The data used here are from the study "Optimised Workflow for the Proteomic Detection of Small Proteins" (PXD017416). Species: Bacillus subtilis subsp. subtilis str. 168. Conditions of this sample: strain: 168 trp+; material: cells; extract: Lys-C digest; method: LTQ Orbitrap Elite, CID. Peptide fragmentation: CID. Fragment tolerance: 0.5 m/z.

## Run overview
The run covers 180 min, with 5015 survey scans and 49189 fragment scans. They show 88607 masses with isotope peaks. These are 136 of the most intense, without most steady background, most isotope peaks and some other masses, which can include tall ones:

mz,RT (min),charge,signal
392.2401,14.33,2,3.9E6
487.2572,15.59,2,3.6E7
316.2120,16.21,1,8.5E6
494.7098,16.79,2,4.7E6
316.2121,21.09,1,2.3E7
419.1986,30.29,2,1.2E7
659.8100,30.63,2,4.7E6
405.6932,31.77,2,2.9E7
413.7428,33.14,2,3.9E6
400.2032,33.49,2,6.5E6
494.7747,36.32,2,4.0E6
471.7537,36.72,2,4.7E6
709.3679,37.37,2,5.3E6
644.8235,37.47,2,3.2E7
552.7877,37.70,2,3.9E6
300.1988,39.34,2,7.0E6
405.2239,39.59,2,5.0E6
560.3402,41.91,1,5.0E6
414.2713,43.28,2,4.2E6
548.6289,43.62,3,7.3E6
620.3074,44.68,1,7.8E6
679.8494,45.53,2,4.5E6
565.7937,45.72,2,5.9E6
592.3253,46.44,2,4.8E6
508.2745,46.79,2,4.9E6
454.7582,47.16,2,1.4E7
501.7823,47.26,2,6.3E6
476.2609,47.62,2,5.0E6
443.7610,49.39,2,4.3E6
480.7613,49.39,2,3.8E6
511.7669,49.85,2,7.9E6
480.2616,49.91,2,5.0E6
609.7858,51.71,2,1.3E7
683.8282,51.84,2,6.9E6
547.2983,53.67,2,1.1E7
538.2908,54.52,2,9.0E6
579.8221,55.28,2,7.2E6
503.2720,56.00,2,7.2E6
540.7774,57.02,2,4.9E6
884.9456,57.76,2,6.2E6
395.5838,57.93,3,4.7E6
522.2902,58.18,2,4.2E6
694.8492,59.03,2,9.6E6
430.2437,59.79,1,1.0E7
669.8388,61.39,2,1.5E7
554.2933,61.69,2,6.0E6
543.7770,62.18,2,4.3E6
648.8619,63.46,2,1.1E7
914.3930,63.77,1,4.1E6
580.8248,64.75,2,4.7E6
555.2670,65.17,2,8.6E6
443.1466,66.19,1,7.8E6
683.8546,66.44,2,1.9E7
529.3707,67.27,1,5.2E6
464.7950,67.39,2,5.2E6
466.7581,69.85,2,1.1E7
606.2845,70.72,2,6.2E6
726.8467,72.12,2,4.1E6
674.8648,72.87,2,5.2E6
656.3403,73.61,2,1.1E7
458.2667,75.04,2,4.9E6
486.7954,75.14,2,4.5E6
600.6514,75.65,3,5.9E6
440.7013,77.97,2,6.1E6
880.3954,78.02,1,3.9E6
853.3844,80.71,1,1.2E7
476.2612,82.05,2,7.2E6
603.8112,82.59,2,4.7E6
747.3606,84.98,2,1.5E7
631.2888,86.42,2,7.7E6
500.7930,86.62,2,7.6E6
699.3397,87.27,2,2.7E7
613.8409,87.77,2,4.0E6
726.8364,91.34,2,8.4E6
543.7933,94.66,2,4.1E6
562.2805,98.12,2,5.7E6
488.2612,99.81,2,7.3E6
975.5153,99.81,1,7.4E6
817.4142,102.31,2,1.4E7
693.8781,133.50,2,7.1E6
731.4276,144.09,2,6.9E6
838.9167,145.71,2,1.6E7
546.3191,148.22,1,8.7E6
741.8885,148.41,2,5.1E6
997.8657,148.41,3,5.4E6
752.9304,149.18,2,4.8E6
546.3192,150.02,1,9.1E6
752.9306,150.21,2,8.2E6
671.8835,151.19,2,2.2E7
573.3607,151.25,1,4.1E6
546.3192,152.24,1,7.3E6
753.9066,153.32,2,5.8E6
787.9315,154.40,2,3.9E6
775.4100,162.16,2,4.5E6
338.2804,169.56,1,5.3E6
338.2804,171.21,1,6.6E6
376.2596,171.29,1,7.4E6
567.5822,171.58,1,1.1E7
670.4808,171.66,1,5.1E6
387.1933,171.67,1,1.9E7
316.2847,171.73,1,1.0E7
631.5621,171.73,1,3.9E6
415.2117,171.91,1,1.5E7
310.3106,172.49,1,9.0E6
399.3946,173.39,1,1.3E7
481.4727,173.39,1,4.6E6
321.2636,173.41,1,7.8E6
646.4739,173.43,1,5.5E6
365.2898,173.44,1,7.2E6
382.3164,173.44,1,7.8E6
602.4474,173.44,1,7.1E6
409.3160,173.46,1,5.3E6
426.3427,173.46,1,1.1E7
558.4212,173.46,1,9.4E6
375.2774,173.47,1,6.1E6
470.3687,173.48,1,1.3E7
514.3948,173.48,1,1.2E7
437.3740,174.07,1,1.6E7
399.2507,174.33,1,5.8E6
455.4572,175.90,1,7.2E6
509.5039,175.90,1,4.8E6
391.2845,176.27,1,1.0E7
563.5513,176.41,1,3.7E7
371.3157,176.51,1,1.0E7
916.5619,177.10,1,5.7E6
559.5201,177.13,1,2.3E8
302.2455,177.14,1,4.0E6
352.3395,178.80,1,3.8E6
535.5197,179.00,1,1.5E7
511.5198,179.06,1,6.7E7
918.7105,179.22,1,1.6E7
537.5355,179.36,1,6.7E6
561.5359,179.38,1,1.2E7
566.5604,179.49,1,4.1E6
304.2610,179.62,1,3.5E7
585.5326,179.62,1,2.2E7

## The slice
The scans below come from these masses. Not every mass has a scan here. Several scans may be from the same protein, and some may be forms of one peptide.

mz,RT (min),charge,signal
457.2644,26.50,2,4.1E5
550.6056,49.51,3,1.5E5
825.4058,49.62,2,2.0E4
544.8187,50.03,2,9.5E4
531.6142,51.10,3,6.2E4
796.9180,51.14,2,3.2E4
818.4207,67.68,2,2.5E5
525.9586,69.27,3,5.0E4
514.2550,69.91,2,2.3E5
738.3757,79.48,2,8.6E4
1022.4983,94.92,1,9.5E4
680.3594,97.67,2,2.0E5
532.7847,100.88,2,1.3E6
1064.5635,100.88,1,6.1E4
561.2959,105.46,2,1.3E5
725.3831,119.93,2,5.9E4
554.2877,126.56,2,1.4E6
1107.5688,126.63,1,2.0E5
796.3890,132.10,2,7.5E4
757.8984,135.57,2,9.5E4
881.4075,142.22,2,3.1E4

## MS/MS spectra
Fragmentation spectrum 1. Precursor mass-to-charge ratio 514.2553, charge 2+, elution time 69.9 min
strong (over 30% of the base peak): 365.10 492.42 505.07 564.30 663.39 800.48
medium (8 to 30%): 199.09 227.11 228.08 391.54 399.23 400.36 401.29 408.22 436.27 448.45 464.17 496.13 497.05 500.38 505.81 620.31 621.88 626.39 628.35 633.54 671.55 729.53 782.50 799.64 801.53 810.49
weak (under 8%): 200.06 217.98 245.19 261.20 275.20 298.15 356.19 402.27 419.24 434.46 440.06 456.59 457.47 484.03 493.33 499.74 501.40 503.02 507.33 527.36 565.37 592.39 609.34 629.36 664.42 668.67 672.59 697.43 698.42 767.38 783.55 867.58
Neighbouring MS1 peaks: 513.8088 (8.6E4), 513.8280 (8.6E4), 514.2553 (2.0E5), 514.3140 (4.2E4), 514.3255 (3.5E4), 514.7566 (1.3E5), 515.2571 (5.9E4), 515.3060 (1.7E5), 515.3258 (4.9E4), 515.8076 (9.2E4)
Proposed sequence: C(+57.02)GFVGVFNK, very high, 99%
Source protein: Asparagine synthetase [glutamine-hydrolyzing] 1 (asnB, P54420)
Explained peaks:
217.98	b2
261.20	y2
365.10	b3
408.22	y3
464.17	b4
505.07	prec-H2O(2+)
507.33	y4
564.30	y5
565.37	y5 M+1
620.31	b6
663.39	y6
664.42	y6 M+1
767.38	b7
810.49	y7
867.58	y8

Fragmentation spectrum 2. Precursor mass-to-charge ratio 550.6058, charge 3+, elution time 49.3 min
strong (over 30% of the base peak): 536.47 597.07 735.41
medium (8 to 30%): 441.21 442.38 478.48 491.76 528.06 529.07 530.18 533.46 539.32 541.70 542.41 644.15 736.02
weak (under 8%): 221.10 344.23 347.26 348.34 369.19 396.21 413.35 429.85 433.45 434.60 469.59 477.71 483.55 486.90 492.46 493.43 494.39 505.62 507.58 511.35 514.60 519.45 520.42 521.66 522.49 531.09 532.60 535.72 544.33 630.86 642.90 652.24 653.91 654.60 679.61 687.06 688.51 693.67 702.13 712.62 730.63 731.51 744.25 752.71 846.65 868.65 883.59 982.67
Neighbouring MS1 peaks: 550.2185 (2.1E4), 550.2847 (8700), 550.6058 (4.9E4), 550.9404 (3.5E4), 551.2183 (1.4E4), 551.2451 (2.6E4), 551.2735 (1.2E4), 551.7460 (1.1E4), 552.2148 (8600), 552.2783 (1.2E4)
Proposed sequence: (+43.01)-HYNPNLSYRDVTK, high, 85%; alternatively something else, very low, 15%
Source protein: Asparagine synthetase [glutamine-hydrolyzing] 1 (asnB, P54420)
Explained peaks:
344.23	b2
347.26	y3
441.21	b3-NH3
491.76	y8(2+)
539.32	y9-H2O(2+)
597.07	y10(2+)
653.91	y11(2+)
735.41	y12(2+)

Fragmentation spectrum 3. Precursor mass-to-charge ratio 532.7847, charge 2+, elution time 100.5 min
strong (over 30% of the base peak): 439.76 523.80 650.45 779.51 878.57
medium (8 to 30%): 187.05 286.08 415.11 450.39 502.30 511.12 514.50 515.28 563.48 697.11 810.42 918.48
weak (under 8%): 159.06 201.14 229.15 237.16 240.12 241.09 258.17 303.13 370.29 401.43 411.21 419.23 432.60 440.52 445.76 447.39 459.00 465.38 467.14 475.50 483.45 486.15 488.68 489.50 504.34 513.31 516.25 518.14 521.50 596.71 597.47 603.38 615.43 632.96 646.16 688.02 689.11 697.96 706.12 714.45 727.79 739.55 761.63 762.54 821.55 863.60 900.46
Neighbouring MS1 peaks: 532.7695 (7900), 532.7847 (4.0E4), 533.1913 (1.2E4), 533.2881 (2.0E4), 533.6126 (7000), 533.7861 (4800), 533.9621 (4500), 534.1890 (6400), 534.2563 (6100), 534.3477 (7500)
Proposed sequence: DAVESIFGVK, very high, 99%
Source protein: Large ribosomal subunit protein uL23 (rplW, P42924)
Explained peaks:
159.06	a2
187.05	b2
258.17	a3
286.08	b3
303.13	y3
415.11	b4
439.76	y8(2+)
450.39	y4
502.30	b5
523.80	prec-H2O(2+)
563.48	y5
597.47	b6-H2O
615.43	b6
650.45	y6
779.51	y7
878.57	y8
900.46	b9-H2O
918.48	b9

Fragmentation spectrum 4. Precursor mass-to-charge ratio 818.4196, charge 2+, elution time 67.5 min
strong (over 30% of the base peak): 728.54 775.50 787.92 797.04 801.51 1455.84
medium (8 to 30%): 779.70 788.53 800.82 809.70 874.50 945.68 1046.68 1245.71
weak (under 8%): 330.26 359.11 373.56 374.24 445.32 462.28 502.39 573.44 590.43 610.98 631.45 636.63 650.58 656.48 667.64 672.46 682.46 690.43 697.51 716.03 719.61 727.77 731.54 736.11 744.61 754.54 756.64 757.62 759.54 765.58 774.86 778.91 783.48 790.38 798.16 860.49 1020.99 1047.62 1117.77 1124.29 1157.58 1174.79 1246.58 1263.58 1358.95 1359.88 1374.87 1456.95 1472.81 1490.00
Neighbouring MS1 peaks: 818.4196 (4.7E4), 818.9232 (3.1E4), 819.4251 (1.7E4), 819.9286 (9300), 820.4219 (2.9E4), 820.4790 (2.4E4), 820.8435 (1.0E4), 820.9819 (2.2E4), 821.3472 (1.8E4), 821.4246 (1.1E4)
Proposed sequence: (+43.01)-HPLAQTADQEELIK, high, 90%
Source protein: Asparagine synthetase [glutamine-hydrolyzing] 1 (asnB, P54420)
Explained peaks:
462.28	b4
502.39	y4
573.44	b5-NH3
590.43	b5
631.45	y5
728.54	y13(2+)
744.61	b7-H2O
759.54	y6
809.70	prec-H2O(2+)
860.49	b8-NH3
874.50	y7
945.68	y8
1046.68	y9
1047.62	y9 M+1
1174.79	y10
1245.71	y11
1263.58	b11
1455.84	y13
1456.95	y13 M+1
1472.81	b13-NH3
1490.00	b13

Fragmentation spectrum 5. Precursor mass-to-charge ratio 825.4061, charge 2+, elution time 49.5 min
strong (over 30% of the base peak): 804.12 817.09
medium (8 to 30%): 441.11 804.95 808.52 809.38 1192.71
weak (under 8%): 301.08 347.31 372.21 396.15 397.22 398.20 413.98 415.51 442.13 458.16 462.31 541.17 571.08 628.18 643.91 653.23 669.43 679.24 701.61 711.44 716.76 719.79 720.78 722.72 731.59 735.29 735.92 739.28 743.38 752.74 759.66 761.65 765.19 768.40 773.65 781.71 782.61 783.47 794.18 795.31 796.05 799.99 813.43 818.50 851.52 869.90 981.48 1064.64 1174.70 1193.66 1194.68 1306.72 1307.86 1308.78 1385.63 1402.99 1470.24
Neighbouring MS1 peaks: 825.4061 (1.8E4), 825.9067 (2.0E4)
Proposed sequence: (+43.01)-HYNPNLSYRDVTK, high, 85%; alternatively something else, very low, 15%
Source protein: Asparagine synthetase [glutamine-hydrolyzing] 1 (asnB, P54420)
Explained peaks:
347.31	y3
441.11	b3-NH3
442.13	b3-NH3 M+1
458.16	b3
669.43	b5
781.71	y6
782.61	b6
783.47	b6 M+1
1174.70	y10-H2O
1192.71	y10
1193.66	y10 M+1
1306.72	y11
1307.86	y11 M+1

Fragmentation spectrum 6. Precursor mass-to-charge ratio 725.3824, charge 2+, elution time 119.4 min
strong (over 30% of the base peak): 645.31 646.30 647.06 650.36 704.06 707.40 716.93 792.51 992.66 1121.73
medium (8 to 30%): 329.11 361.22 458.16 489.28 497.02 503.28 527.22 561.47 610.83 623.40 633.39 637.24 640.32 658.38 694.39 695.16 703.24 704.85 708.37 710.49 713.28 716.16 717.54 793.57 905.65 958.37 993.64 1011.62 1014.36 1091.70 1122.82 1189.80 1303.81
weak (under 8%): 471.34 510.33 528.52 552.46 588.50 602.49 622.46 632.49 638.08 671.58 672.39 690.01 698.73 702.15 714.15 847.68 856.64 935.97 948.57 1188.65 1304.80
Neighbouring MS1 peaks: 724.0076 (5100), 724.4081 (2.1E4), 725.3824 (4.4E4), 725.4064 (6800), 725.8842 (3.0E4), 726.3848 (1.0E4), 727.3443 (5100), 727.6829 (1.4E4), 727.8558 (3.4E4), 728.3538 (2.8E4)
Proposed sequence: (+43.01)-DAVESIFGVKVDK, high, 85%; alternatively something else, very low, 15%
Source protein: Large ribosomal subunit protein uL23 (rplW, P42924)
Explained peaks:
329.11	b3
361.22	y3
458.16	b4
471.34	y4-H2O
489.28	y4
497.02	y9(2+)
527.22	b5-H2O
552.46	y10-H2O(2+)
561.47	y10(2+)
588.50	y5
610.83	y11(2+)
640.32	b6-H2O
645.31	y6
646.30	y12(2+)
658.38	b6
792.51	y7
793.57	y7 M+1
905.65	y8
992.66	y9
993.64	y9 M+1
1121.73	y10
1122.82	y10 M+1
1188.65	b11
1303.81	b12
1304.80	b12 M+1

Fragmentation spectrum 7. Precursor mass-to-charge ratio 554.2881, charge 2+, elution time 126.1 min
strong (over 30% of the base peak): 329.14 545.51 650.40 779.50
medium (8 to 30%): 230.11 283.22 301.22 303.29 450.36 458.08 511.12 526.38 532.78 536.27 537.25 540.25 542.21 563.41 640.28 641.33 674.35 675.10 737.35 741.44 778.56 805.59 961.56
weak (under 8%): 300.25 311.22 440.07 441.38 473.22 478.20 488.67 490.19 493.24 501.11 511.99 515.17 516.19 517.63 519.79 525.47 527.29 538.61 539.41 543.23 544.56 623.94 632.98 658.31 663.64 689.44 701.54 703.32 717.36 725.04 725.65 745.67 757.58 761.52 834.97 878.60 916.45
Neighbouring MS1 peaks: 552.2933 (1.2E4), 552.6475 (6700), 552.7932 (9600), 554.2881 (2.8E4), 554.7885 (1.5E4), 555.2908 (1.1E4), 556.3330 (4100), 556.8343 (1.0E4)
Relative to scan 3, the neutral mass is about 43.01 Da heavier. The peaks in common include scan 3's y3, y4, y5, y6, y7 and y8. Moved by the same mass: scan 3's b2 to 230.11, b3 to 329.14, b6 to 658.31, b9 to 961.56.
Proposed sequence: (+43.01)-DAVESIFGVK, high, 85%; alternatively something else, very low, 15%
Source protein: Large ribosomal subunit protein uL23 (rplW, P42924)
Explained peaks:
230.11	b2
301.22	a3
303.29	y3
311.22	b3-H2O
329.14	b3
450.36	y4
545.51	prec-H2O(2+)
563.41	y5
640.28	b6-H2O
650.40	y6
658.31	b6
761.52	y7-H2O
779.50	y7
805.59	b7
878.60	y8
961.56	b9

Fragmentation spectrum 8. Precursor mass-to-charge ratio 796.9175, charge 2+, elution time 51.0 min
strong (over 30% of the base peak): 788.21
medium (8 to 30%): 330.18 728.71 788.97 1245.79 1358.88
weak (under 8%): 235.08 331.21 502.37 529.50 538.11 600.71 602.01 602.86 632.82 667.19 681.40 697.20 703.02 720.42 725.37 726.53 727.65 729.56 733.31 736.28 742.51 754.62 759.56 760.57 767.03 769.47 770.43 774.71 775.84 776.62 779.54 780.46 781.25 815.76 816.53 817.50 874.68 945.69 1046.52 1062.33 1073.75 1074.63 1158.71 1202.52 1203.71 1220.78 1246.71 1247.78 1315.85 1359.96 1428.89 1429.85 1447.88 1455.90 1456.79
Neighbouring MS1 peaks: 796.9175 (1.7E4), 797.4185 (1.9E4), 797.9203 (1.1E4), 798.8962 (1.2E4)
Compared with scan 4, this peptide measures about 43.00 Da lighter. Recurring here: that scan's y6, y9, y11 and y13(2+).
Proposed sequence: HPLAQTADQEELIK, very high, 99%
Source protein: Asparagine synthetase [glutamine-hydrolyzing] 1 (asnB, P54420)
Explained peaks:
235.08	b2
330.18	b3-H2O
728.71	y13(2+)
759.56	y6
788.21	prec-H2O(2+)
816.53	b8-H2O
1046.52	y9
1203.71	b11-NH3
1245.79	y11
1246.71	y11 M+1
1315.85	b12-H2O
1358.88	y12
1359.96	y12 M+1
1429.85	b13-NH3

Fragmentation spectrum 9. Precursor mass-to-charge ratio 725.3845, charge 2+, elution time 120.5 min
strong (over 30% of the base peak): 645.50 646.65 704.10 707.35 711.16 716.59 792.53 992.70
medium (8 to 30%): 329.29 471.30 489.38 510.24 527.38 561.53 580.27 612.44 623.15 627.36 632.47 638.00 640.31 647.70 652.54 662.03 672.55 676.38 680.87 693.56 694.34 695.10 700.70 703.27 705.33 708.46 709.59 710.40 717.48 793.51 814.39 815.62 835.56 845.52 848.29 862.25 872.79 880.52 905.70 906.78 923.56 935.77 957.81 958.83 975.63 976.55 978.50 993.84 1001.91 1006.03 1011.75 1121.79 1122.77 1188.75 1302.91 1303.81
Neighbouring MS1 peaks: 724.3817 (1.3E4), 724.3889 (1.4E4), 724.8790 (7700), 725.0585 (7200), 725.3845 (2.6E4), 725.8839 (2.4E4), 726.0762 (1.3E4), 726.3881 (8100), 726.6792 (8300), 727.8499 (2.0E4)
The same precursor as scan 6. Shared peaks include that scan's y4, y6, y7, y8, y9, y10, y10(2+) and y12(2+).
Proposed sequence: (+43.01)-DAVESIFGVKVDK, moderate, 65%; alternatively something else, very low, 35%
Source protein: Large ribosomal subunit protein uL23 (rplW, P42924), if the peptide is right
Explained peaks:
329.29	b3
489.38	y4
527.38	b5-H2O
561.53	y10(2+)
640.31	b6-H2O
645.50	y6
646.65	y12(2+)
716.59	prec-H2O(2+)
792.53	y7
793.51	y7 M+1
905.70	y8
906.78	y8 M+1
975.63	y9-NH3
992.70	y9
993.84	y9 M+1
1121.79	y10
1122.77	y10 M+1
1188.75	b11

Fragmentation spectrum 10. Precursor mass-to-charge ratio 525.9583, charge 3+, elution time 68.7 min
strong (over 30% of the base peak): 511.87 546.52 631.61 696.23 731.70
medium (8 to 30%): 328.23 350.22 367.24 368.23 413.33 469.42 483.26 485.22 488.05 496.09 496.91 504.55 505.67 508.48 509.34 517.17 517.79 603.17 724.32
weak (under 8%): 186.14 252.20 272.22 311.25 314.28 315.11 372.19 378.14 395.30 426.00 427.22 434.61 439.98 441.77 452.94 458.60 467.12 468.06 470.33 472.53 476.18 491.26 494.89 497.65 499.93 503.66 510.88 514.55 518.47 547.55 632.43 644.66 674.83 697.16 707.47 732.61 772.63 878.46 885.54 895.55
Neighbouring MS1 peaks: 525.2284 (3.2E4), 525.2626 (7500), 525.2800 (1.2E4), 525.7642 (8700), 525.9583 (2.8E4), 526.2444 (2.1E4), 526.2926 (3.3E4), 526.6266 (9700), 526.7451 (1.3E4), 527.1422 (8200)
Proposed sequence: (+43.01)-AAEGIVPEHVLNRK, high, 85%; alternatively something else, very low, 15%
Source protein: Asparagine synthetase [glutamine-hydrolyzing] 1 (asnB, P54420)
Explained peaks:
186.14	b2
315.11	b3
372.19	b4
485.22	b5
488.05	y13(3+) or y8-H2O(2+)
496.91	y8(2+)
546.52	y9(2+)
603.17	y10(2+)
631.61	y11(2+)
696.23	y12(2+)
731.70	y13(2+)
895.55	y7

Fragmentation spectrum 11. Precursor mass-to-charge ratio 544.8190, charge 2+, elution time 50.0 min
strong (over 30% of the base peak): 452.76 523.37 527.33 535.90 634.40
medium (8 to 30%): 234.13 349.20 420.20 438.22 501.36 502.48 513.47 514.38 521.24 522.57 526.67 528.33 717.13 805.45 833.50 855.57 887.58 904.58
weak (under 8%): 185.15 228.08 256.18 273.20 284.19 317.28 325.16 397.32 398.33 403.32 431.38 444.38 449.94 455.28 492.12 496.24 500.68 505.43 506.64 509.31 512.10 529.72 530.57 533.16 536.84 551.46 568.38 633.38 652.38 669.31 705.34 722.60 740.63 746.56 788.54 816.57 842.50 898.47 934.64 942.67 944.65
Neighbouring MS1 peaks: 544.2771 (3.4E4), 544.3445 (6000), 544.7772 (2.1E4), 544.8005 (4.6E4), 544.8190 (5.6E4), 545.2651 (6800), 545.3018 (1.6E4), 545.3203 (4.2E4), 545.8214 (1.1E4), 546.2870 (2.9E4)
Proposed sequence: AIVK(+43.01)LTADSK, high, 90%
Source protein: Large ribosomal subunit protein uL23 (rplW, P42924)
Explained peaks:
185.15	b2
234.13	y2
256.18	a3
284.19	b3
349.20	y3
420.20	y4
438.22	b4-NH3
452.76	y8(2+)
455.28	b4
509.31	y9(2+)
521.24	y5
535.90	prec-H2O(2+)
568.38	b5
634.40	y6
652.38	b6-NH3
805.45	y7
855.57	b8
887.58	y8-NH3
904.58	y8
942.67	b9

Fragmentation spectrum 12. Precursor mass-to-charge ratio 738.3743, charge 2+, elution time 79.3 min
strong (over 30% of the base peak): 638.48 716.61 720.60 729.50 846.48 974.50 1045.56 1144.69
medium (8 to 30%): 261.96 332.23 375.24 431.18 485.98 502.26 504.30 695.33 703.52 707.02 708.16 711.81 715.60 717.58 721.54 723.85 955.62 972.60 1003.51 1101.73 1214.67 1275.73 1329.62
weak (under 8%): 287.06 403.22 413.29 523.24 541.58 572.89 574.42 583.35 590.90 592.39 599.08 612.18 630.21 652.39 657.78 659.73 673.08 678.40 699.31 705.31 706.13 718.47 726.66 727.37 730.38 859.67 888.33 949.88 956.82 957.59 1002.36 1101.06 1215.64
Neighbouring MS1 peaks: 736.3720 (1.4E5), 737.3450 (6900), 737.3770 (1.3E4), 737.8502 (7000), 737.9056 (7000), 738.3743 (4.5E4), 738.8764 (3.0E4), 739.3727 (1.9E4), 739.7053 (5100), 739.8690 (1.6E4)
Proposed sequence: SLMVAQNDIEIDK, very high, 99%
Source protein: Asparagine synthetase [glutamine-hydrolyzing] 1 (asnB, P54420)
Explained peaks:
332.23	b3
375.24	y3
403.22	a4
413.29	b4-H2O
431.18	b4
502.26	b5
504.30	y4
523.24	y9(2+)
572.89	y10(2+)
638.48	y11(2+)
727.37	b7-NH3
729.50	prec-H2O(2+)
846.48	y7
972.60	b9
974.50	y8
1045.56	y9
1144.69	y10
1214.67	b11
1215.64	b11 M+1
1275.73	y11
1329.62	b12

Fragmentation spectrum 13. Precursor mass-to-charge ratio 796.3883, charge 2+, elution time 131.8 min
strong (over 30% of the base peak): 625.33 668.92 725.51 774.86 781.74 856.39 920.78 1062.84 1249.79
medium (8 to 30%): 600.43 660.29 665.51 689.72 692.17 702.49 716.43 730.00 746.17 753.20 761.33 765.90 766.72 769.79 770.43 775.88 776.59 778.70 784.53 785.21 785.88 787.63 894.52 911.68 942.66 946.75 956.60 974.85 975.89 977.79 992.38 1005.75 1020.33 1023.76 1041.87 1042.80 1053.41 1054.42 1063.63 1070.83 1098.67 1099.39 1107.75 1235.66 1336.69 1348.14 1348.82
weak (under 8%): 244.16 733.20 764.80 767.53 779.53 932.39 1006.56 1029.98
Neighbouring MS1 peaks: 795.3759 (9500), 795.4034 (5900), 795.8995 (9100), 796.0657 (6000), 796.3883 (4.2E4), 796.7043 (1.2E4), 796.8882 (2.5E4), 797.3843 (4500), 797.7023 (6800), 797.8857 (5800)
Proposed sequence: (+43.01)-VISPEEYMNELPK, high, 85%; alternatively something else, very low, 15%
Source protein: Asparagine synthetase [glutamine-hydrolyzing] 1 (asnB, P54420)
Explained peaks:
244.16	y2
600.43	y5
625.33	y10(2+)
668.92	y11(2+)
725.51	y12(2+)
787.63	prec-H2O(2+)
894.52	y7
992.38	b8
1023.76	y8
1235.66	b10
1249.79	y10
1336.69	y11
1348.82	b11

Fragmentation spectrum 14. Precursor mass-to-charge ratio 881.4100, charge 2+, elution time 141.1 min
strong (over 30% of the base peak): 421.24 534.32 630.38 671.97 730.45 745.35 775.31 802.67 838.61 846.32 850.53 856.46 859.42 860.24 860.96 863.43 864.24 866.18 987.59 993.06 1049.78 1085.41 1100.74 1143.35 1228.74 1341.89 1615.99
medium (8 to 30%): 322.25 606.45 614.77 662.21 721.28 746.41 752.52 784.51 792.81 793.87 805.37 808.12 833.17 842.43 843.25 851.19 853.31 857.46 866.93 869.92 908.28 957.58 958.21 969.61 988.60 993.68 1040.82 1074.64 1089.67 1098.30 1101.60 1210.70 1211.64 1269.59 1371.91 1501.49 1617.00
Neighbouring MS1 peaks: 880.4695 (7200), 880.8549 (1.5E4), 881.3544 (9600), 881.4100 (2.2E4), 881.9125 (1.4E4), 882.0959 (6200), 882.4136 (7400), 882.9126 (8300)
Proposed sequence: (+43.01)-DYVLQLLEDHC(+57.02)ADK, high, 90%
Source protein: Asparagine synthetase [glutamine-hydrolyzing] 1 (asnB, P54420)
Explained peaks:
322.25	b2
421.24	b3
534.32	b4
614.77	y10(2+)
630.38	y5
662.21	b5
721.28	y12(2+)
745.35	y6
775.31	b6
802.67	y13(2+)
969.61	y8-H2O
987.59	y8
988.60	y8 M+1
1100.74	y9
1101.60	y9 M+1
1210.70	y10-H2O
1211.64	y10-NH3
1228.74	y10
1269.59	b10
1341.89	y11
1615.99	b13
1617.00	b13 M+1

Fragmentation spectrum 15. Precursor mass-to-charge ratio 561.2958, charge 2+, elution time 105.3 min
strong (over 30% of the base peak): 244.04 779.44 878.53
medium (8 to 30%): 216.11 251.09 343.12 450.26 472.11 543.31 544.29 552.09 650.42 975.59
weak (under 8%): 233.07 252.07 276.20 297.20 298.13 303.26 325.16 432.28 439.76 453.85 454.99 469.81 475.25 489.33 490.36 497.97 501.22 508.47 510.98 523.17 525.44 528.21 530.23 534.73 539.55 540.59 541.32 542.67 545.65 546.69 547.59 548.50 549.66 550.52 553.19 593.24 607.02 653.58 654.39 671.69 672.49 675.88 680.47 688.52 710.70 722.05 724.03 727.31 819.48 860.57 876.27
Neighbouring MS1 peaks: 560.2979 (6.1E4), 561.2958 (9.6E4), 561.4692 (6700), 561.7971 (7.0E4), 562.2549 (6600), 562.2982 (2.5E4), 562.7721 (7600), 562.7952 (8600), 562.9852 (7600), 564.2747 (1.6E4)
Relative to scan 3, the neutral mass is about 57.02 Da heavier. Shared peaks include that scan's y3, y4, y6, y7, y8 and y8(2+). Shifted by that mass: that scan's b2 to 244.04, b3 to 343.12, b4 to 472.11, b9 to 975.59.
Proposed sequence: (+57.02)-DAVESIFGVK, high, 85%; alternatively something else, very low, 15%
Source protein: Large ribosomal subunit protein uL23 (rplW, P42924)
Explained peaks:
216.11	a2
244.04	b2
303.26	y3
325.16	b3-H2O
343.12	b3
432.28	y4-H2O
439.76	y8(2+)
450.26	y4
472.11	b4
475.25	y9(2+)
541.32	b5-H2O
552.09	prec-H2O(2+)
650.42	y6
654.39	b6-H2O
779.44	y7
819.48	b7
860.57	y8-H2O
878.53	y8
975.59	b9

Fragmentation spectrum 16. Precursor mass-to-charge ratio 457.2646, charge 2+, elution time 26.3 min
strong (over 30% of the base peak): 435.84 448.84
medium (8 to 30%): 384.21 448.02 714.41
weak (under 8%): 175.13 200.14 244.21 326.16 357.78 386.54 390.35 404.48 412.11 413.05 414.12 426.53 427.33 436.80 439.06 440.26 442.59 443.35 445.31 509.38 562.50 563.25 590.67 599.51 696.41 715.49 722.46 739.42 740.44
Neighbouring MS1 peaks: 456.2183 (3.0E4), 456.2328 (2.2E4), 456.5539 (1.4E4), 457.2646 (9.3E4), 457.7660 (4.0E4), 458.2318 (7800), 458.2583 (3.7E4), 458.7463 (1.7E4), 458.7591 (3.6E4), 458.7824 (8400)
Proposed sequence: (+43.01)-RPVITER, moderate, 80%; alternatively something else, very low, 20%
Source protein: Large ribosomal subunit protein uL23 (rplW, P42924), if the peptide is right
Explained peaks:
175.13	y1
200.14	b1
357.78	y6(2+)
448.02	prec-H2O(2+)
696.41	y6-H2O
714.41	y6
715.49	y6 M+1
739.42	b6
740.44	b6 M+1

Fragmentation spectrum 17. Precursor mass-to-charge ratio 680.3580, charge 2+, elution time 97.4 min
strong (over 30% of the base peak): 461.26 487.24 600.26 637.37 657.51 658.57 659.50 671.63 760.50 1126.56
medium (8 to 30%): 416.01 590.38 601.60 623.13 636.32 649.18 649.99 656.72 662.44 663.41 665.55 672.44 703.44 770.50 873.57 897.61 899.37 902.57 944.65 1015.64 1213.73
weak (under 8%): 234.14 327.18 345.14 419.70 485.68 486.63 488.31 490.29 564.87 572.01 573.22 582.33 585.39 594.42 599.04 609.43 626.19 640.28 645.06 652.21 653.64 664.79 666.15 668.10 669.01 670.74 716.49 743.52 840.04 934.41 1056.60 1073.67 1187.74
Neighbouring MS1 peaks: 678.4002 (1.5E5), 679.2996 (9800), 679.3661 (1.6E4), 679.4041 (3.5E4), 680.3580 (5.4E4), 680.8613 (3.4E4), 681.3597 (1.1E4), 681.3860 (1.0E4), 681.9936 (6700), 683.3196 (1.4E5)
Proposed sequence: (+43.01)-ETAAALGIENISK, high, 90%
Source protein: Asparagine synthetase [glutamine-hydrolyzing] 1 (asnB, P54420)
Explained peaks:
234.14	y2
327.18	b3-H2O
345.14	b3
416.01	b4
461.26	y4
487.24	b5
488.31	b5 M+1
582.33	b6-H2O
590.38	y5
594.42	y12(2+)
600.26	b6
657.51	b7
671.63	prec-H2O(2+)
703.44	y6
743.52	y7-NH3
760.50	y7
770.50	b8
873.57	y8
899.37	b9
944.65	y9
1015.64	y10
1126.56	b11
1187.74	y12
1213.73	b12

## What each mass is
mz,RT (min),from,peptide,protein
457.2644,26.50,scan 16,(+43.01)-RPVITER (uncertain),"rplW, if the peptide is right"
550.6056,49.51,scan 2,(+43.01)-HYNPNLSYRDVTK,asnB
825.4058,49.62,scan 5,(+43.01)-HYNPNLSYRDVTK,asnB
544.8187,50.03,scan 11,AIVK(+43.01)LTADSK,rplW
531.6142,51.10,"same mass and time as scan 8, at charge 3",HPLAQTADQEELIK,asnB
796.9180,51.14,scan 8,HPLAQTADQEELIK,asnB
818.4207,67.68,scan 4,(+43.01)-HPLAQTADQEELIK,asnB
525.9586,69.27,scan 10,(+43.01)-AAEGIVPEHVLNRK,asnB
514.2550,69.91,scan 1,C(+57.02)GFVGVFNK,asnB
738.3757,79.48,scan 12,SLMVAQNDIEIDK,asnB
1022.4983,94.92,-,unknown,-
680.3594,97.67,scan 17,(+43.01)-ETAAALGIENISK,asnB
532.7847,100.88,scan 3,DAVESIFGVK,rplW
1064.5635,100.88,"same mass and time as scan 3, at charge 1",DAVESIFGVK,rplW
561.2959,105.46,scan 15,(+57.02)-DAVESIFGVK,rplW
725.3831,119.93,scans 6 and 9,(+43.01)-DAVESIFGVKVDK,rplW
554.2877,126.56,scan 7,(+43.01)-DAVESIFGVK,rplW
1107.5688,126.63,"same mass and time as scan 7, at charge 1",(+43.01)-DAVESIFGVK,rplW
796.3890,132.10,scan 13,(+43.01)-VISPEEYMNELPK,asnB
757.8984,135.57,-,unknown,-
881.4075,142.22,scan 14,(+43.01)-DYVLQLLEDHC(+57.02)ADK,asnB

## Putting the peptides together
- Scans 1, 2, 4, 5, 8, 10, 12, 13, 14 and 17: 8 peptides of Asparagine synthetase [glutamine-hydrolyzing] 1 (asnB, P54420). These scans cover residues 2-24, 166-178, 303-328, 441-453, 530-543 and 579-592 of its 632 residues.
- Scans 3, 6, 7, 11 and 15: 3 peptides of Large ribosomal subunit protein uL23 (rplW, P42924). These scans cover residues 41-53 and 79-88 of its 95 residues. Scans 9 and 16 may belong here too.